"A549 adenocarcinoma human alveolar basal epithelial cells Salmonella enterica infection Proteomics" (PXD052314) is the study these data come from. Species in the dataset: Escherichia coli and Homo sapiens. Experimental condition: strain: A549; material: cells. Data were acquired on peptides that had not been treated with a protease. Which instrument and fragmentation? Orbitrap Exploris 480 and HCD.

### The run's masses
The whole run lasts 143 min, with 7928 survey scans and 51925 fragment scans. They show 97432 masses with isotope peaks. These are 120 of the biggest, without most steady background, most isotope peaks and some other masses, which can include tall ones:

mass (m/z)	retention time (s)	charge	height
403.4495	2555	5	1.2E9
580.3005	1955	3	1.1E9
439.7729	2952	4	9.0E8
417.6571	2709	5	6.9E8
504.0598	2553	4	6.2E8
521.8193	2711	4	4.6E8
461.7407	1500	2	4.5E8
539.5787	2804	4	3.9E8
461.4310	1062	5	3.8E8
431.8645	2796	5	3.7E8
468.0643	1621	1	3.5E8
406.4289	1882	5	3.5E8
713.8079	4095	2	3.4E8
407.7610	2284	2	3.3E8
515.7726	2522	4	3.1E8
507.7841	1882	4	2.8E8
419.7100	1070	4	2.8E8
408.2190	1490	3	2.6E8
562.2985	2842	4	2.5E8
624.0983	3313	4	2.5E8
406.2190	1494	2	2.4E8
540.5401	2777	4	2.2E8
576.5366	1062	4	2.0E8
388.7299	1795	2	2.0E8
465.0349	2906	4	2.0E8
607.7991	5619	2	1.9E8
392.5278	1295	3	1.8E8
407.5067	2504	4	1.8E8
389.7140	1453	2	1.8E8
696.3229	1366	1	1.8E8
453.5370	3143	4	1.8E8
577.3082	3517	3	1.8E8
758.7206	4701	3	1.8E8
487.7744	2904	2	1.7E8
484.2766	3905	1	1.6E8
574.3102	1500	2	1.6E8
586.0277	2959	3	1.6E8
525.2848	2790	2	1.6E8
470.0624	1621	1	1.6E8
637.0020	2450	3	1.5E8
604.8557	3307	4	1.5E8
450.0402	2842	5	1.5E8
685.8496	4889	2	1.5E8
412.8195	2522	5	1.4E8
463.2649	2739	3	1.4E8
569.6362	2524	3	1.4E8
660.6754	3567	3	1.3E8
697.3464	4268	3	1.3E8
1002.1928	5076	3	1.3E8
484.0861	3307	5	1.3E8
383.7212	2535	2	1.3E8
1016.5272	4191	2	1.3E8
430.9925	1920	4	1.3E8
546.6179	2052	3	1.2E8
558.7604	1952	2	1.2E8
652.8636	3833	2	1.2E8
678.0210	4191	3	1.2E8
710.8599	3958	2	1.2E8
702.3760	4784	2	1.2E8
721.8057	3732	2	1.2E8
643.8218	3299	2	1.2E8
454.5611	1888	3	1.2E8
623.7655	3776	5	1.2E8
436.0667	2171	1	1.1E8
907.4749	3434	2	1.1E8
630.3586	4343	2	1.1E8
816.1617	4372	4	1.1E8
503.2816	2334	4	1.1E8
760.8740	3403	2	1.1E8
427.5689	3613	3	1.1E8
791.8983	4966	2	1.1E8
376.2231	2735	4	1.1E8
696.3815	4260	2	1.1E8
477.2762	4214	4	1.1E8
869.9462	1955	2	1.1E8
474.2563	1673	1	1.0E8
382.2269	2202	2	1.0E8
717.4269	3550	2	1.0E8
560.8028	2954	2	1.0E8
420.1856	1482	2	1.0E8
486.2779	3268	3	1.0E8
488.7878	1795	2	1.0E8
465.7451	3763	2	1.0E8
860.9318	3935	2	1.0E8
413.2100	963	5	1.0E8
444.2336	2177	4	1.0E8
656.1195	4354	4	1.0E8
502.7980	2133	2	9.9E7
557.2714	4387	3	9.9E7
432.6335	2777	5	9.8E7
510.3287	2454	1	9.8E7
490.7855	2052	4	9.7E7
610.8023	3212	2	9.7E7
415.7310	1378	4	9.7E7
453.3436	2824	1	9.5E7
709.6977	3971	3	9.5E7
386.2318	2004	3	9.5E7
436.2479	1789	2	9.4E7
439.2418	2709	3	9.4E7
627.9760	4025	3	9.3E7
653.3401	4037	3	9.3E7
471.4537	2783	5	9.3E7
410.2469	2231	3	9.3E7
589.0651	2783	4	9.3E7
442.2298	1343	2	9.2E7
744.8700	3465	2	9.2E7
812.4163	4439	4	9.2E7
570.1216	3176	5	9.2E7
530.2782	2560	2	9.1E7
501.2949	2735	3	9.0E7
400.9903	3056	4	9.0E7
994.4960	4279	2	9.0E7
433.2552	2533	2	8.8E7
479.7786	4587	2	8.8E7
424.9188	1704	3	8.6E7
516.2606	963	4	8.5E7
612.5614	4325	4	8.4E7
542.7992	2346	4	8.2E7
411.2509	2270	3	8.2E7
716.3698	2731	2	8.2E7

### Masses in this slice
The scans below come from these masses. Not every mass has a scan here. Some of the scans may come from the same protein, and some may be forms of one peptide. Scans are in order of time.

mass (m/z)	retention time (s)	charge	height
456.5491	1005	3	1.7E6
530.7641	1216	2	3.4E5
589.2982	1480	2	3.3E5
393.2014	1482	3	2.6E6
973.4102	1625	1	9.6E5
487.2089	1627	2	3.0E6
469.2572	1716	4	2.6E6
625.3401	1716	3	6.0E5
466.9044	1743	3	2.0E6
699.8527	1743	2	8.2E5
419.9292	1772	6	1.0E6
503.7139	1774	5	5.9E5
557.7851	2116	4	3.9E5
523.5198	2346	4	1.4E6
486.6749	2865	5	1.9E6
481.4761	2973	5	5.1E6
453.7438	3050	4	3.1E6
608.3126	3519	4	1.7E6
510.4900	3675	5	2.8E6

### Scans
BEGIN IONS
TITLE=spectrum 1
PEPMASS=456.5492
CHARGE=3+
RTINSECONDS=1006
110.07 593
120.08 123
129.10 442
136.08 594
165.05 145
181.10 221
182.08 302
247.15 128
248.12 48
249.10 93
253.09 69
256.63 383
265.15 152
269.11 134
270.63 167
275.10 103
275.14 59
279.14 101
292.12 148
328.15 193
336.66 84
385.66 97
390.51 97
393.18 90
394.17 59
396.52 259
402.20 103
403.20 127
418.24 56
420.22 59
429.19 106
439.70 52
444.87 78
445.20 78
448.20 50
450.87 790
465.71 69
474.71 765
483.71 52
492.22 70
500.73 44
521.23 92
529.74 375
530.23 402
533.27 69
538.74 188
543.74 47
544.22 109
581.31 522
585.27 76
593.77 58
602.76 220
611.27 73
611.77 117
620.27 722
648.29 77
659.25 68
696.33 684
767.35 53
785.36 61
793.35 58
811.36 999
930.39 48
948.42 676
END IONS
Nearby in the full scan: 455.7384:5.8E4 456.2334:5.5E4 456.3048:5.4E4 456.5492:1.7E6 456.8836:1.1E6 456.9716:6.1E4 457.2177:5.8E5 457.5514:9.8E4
Proposed sequence: KYQHDDGRVSY - near certain, 99%
Protein: Glia maturation factor beta (GMFB, P60983)
Peak identities: 110.07 Imm-H; 136.08 Imm-Y; 182.08 y1; 253.09 int HD; 269.11 y2; 270.63 b4-NH3++; 275.14 b2-NH3; 279.14 b4++; 328.15 b5-NH3++; 336.66 b5++; 385.66 b6-NH3++; 394.17 b6++; 403.20 b3-NH3; 420.22 b3; 429.19 int YQH; 450.87 precursor-NH3+++; 465.71 y8-H2O++; 474.71 y8++; 492.22 b8-NH3++; 500.73 b8++; 529.74 y9-H2O++; 530.23 y9-NH3++; 538.74 y9++; 581.31 y5; 585.27 b10-NH3++; 611.27 y10-H2O++; 611.77 y10-NH3++; 620.27 y10++; 696.33 y6; 793.35 y7-H2O; 811.36 y7; 948.42 y8

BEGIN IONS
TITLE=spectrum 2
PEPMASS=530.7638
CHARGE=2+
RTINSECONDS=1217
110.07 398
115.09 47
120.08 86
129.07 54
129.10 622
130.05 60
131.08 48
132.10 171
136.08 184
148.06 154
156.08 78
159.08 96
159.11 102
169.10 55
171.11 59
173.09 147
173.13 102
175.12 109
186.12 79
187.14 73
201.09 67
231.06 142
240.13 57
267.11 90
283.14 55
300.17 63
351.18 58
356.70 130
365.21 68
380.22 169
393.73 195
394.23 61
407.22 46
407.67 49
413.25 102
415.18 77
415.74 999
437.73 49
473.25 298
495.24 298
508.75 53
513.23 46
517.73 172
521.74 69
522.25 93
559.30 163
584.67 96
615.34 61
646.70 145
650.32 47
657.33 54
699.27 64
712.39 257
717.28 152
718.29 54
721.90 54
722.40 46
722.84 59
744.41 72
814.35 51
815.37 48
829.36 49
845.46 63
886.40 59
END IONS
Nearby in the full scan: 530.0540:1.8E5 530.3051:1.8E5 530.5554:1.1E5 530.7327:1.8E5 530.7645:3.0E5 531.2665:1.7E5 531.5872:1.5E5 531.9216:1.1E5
Proposed sequence: unknown

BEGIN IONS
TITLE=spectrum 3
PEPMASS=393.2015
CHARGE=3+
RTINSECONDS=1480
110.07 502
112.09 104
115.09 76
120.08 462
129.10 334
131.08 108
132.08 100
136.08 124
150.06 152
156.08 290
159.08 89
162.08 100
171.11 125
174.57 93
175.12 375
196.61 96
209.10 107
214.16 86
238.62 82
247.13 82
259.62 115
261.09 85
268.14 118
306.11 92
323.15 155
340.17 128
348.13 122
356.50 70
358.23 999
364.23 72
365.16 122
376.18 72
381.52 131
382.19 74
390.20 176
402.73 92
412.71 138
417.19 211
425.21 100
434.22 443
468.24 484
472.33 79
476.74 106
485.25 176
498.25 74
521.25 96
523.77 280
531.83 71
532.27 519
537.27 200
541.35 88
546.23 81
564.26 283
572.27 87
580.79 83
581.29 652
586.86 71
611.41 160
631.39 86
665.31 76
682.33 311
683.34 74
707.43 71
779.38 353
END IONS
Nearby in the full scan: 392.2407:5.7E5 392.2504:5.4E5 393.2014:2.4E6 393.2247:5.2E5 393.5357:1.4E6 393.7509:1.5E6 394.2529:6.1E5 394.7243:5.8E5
Proposed sequence: NQRPTFRQM - near certain, 99%
Protein: Filamin-A (FLNA, P21333)
Peak identities: 112.09 Imm-R-NH3; 120.08 Imm-F; 150.06 y1; 209.10 y3-NH3++; 261.09 y2-NH3; 382.19 b3-NH3; 390.20 y6++; 417.19 y3-NH3; 434.22 y3; 468.24 y7++; 523.77 y8-NH3++; 532.27 y8++; 564.26 y4-NH3; 581.29 y4; 665.31 y5-NH3; 682.33 y5; 779.38 y6

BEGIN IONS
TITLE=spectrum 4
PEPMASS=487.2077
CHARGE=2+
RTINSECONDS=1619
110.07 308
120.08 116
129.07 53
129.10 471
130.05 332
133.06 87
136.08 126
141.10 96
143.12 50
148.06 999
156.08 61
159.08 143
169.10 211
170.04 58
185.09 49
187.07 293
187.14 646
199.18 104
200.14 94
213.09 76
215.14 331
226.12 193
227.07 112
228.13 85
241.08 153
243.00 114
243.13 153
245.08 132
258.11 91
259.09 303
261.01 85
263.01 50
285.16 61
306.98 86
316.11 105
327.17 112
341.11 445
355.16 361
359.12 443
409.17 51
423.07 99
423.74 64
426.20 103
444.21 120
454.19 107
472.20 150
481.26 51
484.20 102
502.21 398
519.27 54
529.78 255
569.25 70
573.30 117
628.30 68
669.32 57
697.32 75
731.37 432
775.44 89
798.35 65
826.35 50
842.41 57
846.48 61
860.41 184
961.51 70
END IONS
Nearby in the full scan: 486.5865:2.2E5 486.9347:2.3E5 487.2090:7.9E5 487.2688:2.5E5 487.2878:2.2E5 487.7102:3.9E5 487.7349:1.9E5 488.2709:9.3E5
Proposed sequence: EDNLPAGEE - near certain, 99%
Protein: Trafficking protein particle complex subunit 3 (TRAPPC3, O43617)
Peak identities: 130.05 y1-H2O; 148.06 y1; 226.12 int PAG; 227.07 b2-H2O; 245.08 b2; 258.11 int AGE; 259.09 y2-H2O; 316.11 y3-H2O; 341.11 b3-H2O; 355.16 int PAGE; 359.12 b3; 444.21 a4; 454.19 b4-H2O; 472.20 b4; 484.20 y5-H2O; 502.21 y5; 569.25 b5; 669.32 a7; 697.32 b7; 826.35 b8

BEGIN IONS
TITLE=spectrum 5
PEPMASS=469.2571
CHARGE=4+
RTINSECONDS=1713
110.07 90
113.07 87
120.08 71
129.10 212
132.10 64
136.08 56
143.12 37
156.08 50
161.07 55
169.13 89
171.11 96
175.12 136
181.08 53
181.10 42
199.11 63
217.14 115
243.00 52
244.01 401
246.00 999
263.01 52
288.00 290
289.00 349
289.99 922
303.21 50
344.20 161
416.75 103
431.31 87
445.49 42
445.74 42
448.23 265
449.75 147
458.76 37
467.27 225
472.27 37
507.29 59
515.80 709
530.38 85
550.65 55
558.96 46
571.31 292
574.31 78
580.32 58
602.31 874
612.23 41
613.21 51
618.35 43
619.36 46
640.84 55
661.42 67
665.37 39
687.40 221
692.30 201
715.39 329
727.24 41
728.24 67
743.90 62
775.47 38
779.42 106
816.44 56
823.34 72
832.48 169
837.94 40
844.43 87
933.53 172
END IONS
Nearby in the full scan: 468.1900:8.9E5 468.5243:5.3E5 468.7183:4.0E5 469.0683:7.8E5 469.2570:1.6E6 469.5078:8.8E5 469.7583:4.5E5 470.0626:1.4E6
Proposed sequence: RAYGPGIEPTGNMVKKR - near certain, 99%
Protein: Filamin-A (FLNA, P21333)
Peak identities: 136.08 Imm-Y; 143.12 int GI-CO; 171.11 int GI; 175.12 y1; 181.10 int PT-H2O; 199.11 int PT; 303.21 y2; 344.20 y9+++; 416.75 y7++; 431.31 y3; 448.23 b4; 458.76 y8-NH3++; 467.27 y8++; 515.80 y9++; 530.38 y4; 571.31 y10-H2O++; 574.31 a6; 580.32 y10++; 602.31 b6; 661.42 y5; 665.37 y12++; 687.40 a7; 715.39 b7; 775.47 y6; 816.44 a8; 832.48 y7; 844.43 b8; 933.53 y8

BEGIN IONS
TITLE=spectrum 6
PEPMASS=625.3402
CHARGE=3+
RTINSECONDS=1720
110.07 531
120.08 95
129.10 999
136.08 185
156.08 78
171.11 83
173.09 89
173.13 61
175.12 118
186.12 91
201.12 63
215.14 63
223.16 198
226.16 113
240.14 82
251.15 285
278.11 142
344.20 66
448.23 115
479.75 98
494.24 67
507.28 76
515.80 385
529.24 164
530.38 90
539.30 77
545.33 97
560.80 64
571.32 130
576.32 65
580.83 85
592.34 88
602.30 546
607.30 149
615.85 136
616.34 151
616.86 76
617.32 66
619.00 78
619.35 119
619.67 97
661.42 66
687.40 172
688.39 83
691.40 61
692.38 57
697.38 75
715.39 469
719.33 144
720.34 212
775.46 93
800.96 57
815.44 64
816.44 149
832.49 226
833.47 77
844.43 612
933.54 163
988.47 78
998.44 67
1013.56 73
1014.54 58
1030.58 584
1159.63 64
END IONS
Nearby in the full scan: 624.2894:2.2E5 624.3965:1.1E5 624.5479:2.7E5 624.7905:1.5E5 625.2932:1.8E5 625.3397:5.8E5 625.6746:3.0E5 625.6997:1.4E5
Same neutral mass as scan 5, in a different charge state and at about the same time. Recurring here: scan 5's b8, y1, y4, y5, y6, y7, y8 and y9++.
Proposed sequence: RAYGPGIEPTGNMVKKR - near certain, 99%
Protein: Filamin-A (FLNA, P21333)
Peak identities: 136.08 Imm-Y; 171.11 int GI; 175.12 y1; 448.23 b4; 507.28 y9-NH3++; 515.80 y9++; 530.38 y4; 571.32 y10-H2O++; 602.30 b6; 607.30 b12++; 619.35 precursor-H2O+++; 619.67 precursor-NH3+++; 661.42 y5; 687.40 a7; 697.38 b7-H2O; 715.39 b7; 775.46 y6; 815.44 y7-NH3; 816.44 a8; 832.49 y7; 844.43 b8; 933.54 y8; 1013.56 y9-NH3; 1030.58 y9; 1159.63 y10

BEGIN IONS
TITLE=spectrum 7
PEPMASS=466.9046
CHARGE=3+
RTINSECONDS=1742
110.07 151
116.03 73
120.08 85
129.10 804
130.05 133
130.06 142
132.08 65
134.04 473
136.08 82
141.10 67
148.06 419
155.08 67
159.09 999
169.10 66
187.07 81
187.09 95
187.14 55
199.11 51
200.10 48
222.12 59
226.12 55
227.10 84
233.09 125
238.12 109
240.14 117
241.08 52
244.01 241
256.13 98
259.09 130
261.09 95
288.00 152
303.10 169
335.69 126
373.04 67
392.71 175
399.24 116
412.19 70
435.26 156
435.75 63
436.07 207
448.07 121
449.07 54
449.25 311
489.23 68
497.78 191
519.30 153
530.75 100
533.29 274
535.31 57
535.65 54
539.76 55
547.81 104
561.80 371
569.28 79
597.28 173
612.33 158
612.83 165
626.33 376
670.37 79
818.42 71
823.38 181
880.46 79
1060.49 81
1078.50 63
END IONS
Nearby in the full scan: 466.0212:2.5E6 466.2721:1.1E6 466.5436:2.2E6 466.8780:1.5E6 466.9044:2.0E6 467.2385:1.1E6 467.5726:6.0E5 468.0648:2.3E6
Proposed sequence: RRIEDNLPAGEE - near certain, 99%
Protein: Trafficking protein particle complex subunit 3 (TRAPPC3, O43617)
Peak identities: 130.05 y1-H2O; 148.06 y1; 226.12 int PAG; 259.09 y2-H2O; 335.69 b5++; 392.71 b6++; 449.25 b7++; 497.78 b8++; 533.29 b9++; 561.80 b10++; 626.33 b11++; 670.37 b5; 880.46 b7-NH3

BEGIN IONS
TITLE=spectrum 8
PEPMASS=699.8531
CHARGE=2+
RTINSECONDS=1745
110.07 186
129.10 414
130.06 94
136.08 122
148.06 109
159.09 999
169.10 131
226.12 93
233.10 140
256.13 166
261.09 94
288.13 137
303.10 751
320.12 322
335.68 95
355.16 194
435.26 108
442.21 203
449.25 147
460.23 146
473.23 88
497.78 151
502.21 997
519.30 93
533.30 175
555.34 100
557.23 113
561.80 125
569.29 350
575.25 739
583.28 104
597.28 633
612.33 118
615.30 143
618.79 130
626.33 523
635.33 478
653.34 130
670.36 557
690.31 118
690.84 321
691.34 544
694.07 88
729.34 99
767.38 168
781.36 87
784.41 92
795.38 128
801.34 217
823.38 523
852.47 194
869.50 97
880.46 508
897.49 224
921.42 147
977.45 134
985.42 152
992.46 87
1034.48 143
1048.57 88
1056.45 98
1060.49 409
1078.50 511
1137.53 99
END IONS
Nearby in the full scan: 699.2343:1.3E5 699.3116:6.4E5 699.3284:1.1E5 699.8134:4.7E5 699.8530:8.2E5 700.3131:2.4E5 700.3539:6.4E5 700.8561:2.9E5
The same neutral mass as scan 7, at another charge and at about the same time. The peaks in common include scan 7's b5, b7++, b8++, b9++, b10++, b11++ and y1.
Proposed sequence: RRIEDNLPAGEE - near certain, 99%
Protein: Trafficking protein particle complex subunit 3 (TRAPPC3, O43617)
Peak identities: 148.06 y1; 226.12 int PAG; 355.16 int PAGE; 449.25 b7++; 497.78 b8++; 502.21 y5; 533.30 b9++; 555.34 b4; 561.80 b10++; 615.30 y6; 626.33 b11++; 653.34 b5-NH3; 670.36 b5; 690.84 precursor-H2O++; 691.34 precursor-NH3++; 729.34 y7; 767.38 b6-NH3; 784.41 b6; 869.50 a7; 880.46 b7-NH3; 897.49 b7
Another precursor seems to contribute: MEKAHPEPGTWD/2 at m/z 699.31, with 261.09 b2; 320.12 y2; 575.25 y5; 597.28 b5; 801.34 y7; 823.38 b7; 977.45 b9; 1078.50 b10; 1137.53 y10

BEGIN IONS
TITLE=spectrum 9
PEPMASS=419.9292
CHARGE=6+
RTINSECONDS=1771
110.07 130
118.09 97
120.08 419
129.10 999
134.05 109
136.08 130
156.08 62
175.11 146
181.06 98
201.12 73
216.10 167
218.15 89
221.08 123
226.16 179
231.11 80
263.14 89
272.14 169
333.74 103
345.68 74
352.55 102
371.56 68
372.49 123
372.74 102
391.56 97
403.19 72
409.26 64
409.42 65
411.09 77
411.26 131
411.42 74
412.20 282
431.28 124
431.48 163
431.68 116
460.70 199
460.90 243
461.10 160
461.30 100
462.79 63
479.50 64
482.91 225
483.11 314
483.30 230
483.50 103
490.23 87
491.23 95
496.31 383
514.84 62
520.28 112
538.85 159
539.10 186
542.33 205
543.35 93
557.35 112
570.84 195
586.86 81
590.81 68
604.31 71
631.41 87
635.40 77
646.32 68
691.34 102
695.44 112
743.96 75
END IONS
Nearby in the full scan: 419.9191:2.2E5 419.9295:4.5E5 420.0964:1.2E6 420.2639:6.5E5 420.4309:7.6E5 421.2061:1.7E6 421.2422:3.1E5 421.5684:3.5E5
Proposed sequence: SQFPKAKLKPGAPLRPKLNPKKA - very likely, 90%
Protein: Filamin-A (FLNA, P21333)
Peak identities: 120.08 Imm-F; 201.12 y2-NH3; 216.10 b2; 218.15 y2; 496.31 y14+++; 557.35 y5; 631.41 y11++; 695.44 y13++; 743.96 y14++

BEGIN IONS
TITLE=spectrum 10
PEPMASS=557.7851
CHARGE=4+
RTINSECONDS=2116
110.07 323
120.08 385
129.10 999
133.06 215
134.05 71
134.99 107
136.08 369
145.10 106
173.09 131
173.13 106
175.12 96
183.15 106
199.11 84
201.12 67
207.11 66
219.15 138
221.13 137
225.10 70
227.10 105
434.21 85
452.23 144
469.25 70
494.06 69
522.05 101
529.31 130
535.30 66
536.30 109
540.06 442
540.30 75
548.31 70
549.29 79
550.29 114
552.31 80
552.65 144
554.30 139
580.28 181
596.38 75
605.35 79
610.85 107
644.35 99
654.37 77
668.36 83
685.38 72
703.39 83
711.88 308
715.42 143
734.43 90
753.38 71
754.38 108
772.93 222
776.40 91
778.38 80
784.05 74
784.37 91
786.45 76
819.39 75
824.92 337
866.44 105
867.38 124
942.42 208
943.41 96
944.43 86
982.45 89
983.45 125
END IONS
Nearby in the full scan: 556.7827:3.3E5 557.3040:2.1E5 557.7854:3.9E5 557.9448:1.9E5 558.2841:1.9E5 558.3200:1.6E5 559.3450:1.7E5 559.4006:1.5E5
Proposed sequence: HGASVQPESDLASPIHEAARR - very likely, 90%
Protein: Ankyrin repeat and SOCS box protein 9 (ASB9, Q96DX5)
Peak identities: 110.07 Imm-H; 175.12 y1; 434.21 b5-H2O; 452.23 b5; 550.29 y15+++; 554.30 y10++; 580.28 b6; 610.85 y11++; 668.36 y12++; 711.88 y13++; 776.40 y14++; 824.92 y15++

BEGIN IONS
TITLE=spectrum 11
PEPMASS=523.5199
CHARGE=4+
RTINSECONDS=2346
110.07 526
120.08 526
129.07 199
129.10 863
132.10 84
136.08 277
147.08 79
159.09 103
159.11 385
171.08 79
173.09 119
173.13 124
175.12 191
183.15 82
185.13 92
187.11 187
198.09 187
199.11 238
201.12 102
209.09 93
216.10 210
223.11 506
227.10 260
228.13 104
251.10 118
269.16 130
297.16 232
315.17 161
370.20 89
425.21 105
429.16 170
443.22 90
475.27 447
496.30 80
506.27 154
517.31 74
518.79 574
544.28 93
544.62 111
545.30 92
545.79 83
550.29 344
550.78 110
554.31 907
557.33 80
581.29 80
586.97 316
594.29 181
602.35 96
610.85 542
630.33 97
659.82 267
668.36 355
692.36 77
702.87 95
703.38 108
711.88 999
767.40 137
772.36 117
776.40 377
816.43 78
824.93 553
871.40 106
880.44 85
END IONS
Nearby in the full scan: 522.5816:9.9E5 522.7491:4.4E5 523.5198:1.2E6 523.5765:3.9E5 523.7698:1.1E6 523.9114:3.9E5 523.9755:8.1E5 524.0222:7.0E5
Against scan 10, the neutral mass is about 137.06 Da lighter. Recurring here: scan 10's y1, y10++, y11++, y12++, y13++, y14++, y15++ and y15+++. Shifted by that mass: that scan's b5 to 315.17 (b4 here), b6 to 443.22 (b5 here).
Proposed sequence: GASVQPESDLASPIHEAARR - near certain, 99%
Protein: Ankyrin repeat and SOCS box protein 9 (ASB9, Q96DX5)
Peak identities: 110.07 Imm-H; 129.07 b2; 159.11 int SV-CO; 175.12 y1; 185.13 int LA; 187.11 int SV; 198.09 b3-H2O; 199.11 int PE-CO; 209.09 int PE-H2O; 216.10 b3; 227.10 int PE; 228.13 int VQ; 297.16 b4-H2O; 315.17 b4; 370.20 y6++; 425.21 b5-H2O; 429.16 int PESD; 443.22 b5; 475.27 y8++; 518.79 y9++; 545.30 y10-H2O++; 545.79 y10-NH3++; 550.29 y15+++; 554.31 y10++; 610.85 y11++; 668.36 y12++; 702.87 y13-H2O++; 703.38 y13-H2O++ 13C; 711.88 y13++; 767.40 y14-H2O++; 776.40 y14++; 824.93 y15++; 880.44 y16-NH3++

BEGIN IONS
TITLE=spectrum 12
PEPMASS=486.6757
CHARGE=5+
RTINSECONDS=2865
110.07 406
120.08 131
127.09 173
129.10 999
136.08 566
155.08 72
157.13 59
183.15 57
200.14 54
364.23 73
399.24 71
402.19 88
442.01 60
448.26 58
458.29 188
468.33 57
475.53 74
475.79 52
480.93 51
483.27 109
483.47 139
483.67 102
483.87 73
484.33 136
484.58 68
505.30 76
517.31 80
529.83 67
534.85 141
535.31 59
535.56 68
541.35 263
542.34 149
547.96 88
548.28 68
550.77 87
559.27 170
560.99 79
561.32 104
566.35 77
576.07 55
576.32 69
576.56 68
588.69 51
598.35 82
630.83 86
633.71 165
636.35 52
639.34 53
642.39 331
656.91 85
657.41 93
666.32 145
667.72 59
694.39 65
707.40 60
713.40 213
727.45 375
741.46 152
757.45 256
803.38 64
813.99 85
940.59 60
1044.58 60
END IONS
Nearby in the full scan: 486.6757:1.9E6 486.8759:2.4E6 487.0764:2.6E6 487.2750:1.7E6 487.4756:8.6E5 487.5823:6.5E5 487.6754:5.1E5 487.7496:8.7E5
Proposed sequence: KYGGPYHIGGSPFKAKVTGPRLV - near certain, 99%
Protein: Filamin-A (FLNA, P21333)
Peak identities: 110.07 Imm-H; 120.08 Imm-F; 127.09 int GP-CO; 136.08 Imm-Y; 155.08 int GP; 200.14 int KA; 402.19 b7++; 483.27 precursor-NH3^5; 483.47 precursor-NH3^5 13C; 483.67 precursor-NH3^5 13C2; 483.87 precursor-NH3^5 13C3; 484.33 y4; 505.30 y15+++; 534.85 y10++; 541.35 y5; 559.27 b11++; 642.39 y6; 656.91 y12++; 657.41 y12++ 13C; 666.32 b6; 694.39 y20+++; 713.40 y21+++; 741.46 y7; 757.45 y15++; 803.38 b7; 813.99 y16++; 940.59 y9

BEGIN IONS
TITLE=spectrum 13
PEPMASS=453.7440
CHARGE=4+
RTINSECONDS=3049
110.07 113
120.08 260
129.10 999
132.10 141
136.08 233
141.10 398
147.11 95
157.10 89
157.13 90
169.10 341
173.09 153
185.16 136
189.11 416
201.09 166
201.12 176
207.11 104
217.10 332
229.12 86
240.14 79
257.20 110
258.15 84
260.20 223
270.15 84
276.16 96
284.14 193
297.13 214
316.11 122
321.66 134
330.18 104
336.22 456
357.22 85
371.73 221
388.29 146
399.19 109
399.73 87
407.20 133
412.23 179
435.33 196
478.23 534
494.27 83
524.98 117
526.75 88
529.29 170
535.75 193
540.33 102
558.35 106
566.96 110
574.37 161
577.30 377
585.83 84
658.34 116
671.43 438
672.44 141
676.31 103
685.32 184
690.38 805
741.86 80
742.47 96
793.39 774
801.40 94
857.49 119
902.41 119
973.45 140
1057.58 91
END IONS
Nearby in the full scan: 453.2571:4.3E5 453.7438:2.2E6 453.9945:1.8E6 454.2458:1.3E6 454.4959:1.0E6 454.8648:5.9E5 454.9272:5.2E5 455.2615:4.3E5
Proposed sequence: PATEKDLAEDAPWKKI - near certain, 99%
Protein: Filamin-A (FLNA, P21333)
Peak identities: 132.10 y1; 141.10 a2; 169.10 b2; 260.20 y2; 270.15 b3; 316.11 int AED; 321.66 b6++; 336.22 y5++; 357.22 int KDL; 371.73 y6++; 388.29 y3; 399.19 b4; 412.23 int PWK; 526.75 b10-H2O++; 529.29 y9++; 535.75 b10++; 540.33 int PWKK; 574.37 y4; 585.83 y10++; 671.43 y5; 742.47 y6; 857.49 y7; 1057.58 y9

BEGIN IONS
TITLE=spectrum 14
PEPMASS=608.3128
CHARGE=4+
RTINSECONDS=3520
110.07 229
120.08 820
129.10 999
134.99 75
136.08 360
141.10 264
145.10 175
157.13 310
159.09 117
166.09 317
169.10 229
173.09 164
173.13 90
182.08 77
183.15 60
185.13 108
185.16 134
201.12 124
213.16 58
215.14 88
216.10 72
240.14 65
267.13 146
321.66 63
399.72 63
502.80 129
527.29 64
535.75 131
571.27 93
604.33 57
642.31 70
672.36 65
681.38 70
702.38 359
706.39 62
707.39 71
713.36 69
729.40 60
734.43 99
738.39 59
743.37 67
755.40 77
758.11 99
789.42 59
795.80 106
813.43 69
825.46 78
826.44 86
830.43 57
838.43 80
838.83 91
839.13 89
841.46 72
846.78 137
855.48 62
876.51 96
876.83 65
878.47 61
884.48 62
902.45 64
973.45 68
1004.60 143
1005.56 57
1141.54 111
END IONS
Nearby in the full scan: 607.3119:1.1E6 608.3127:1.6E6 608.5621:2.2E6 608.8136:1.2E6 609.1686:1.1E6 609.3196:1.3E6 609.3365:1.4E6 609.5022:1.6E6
Compared with scan 13, this peptide measures about 618.28 Da heavier. Recurring here: scan 13's b2, b6++ and b10++. Shifted by that mass, divided by the ion's charge: that scan's y2 to 878.47 (y7 here), y9++ to 838.43 (y14++ here).
Proposed sequence: PATEKDLAEDAPWKKIQQNTF - near certain, 99%
Protein: Filamin-A (FLNA, P21333)
Peak identities: 120.08 Imm-F; 141.10 a2; 159.09 Imm-W; 166.09 y1; 169.10 b2; 267.13 y2; 321.66 b6++; 527.29 b5; 535.75 b10++; 571.27 b11++; 642.31 b6; 672.36 y11-NH3++; 738.39 y12++; 755.40 b7; 826.44 b8; 838.43 y14++; 878.47 y7; 1141.54 b11

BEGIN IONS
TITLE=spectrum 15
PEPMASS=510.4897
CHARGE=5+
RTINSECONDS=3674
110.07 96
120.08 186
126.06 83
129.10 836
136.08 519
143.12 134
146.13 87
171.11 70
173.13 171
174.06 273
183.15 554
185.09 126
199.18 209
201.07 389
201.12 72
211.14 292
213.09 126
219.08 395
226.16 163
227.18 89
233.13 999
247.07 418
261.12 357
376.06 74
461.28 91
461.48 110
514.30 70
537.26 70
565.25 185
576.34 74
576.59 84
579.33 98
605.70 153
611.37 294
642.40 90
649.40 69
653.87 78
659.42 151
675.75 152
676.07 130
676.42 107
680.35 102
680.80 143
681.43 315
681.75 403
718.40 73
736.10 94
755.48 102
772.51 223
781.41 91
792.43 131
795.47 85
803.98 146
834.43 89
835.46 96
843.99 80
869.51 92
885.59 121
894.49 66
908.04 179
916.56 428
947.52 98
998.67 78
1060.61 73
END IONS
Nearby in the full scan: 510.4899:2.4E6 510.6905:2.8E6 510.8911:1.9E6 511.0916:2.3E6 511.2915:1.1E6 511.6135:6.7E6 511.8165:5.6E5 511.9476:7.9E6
Proposed sequence: unknown

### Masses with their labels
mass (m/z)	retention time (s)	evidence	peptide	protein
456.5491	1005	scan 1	KYQHDDGRVSY	GMFB
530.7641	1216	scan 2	unassigned	-
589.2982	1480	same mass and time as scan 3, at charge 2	NQRPTFRQM	FLNA
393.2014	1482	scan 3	NQRPTFRQM	FLNA
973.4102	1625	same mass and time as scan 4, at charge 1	EDNLPAGEE	TRAPPC3
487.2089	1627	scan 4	EDNLPAGEE	TRAPPC3
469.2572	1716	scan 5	RAYGPGIEPTGNMVKKR	FLNA
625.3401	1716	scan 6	RAYGPGIEPTGNMVKKR	FLNA
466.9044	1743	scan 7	RRIEDNLPAGEE	TRAPPC3
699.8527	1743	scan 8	RRIEDNLPAGEE	TRAPPC3
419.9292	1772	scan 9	SQFPKAKLKPGAPLRPKLNPKKA	FLNA
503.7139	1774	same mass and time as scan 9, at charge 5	SQFPKAKLKPGAPLRPKLNPKKA	FLNA
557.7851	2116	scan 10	HGASVQPESDLASPIHEAARR	ASB9
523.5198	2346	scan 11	GASVQPESDLASPIHEAARR	ASB9
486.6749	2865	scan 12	KYGGPYHIGGSPFKAKVTGPRLV	FLNA
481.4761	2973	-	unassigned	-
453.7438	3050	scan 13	PATEKDLAEDAPWKKI	FLNA
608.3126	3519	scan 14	PATEKDLAEDAPWKKIQQNTF	FLNA
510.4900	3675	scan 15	unassigned	-

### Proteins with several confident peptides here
- Scans 3, 5, 6, 9, 12, 13 and 14: 6 peptides of Filamin-A (FLNA, P21333). These scans cover residues 29-49, 94-102, 262-301 and 2500-2522 of its 2647 residues.
- Scans 4, 7 and 8: 2 peptides of Trafficking protein particle complex subunit 3 (TRAPPC3, O43617). These scans cover residues 169-180 of its 180 residues.
- Scans 10 and 11: 2 peptides of Ankyrin repeat and SOCS box protein 9 (ASB9, Q96DX5). These scans cover residues 124-144 of its 294 residues.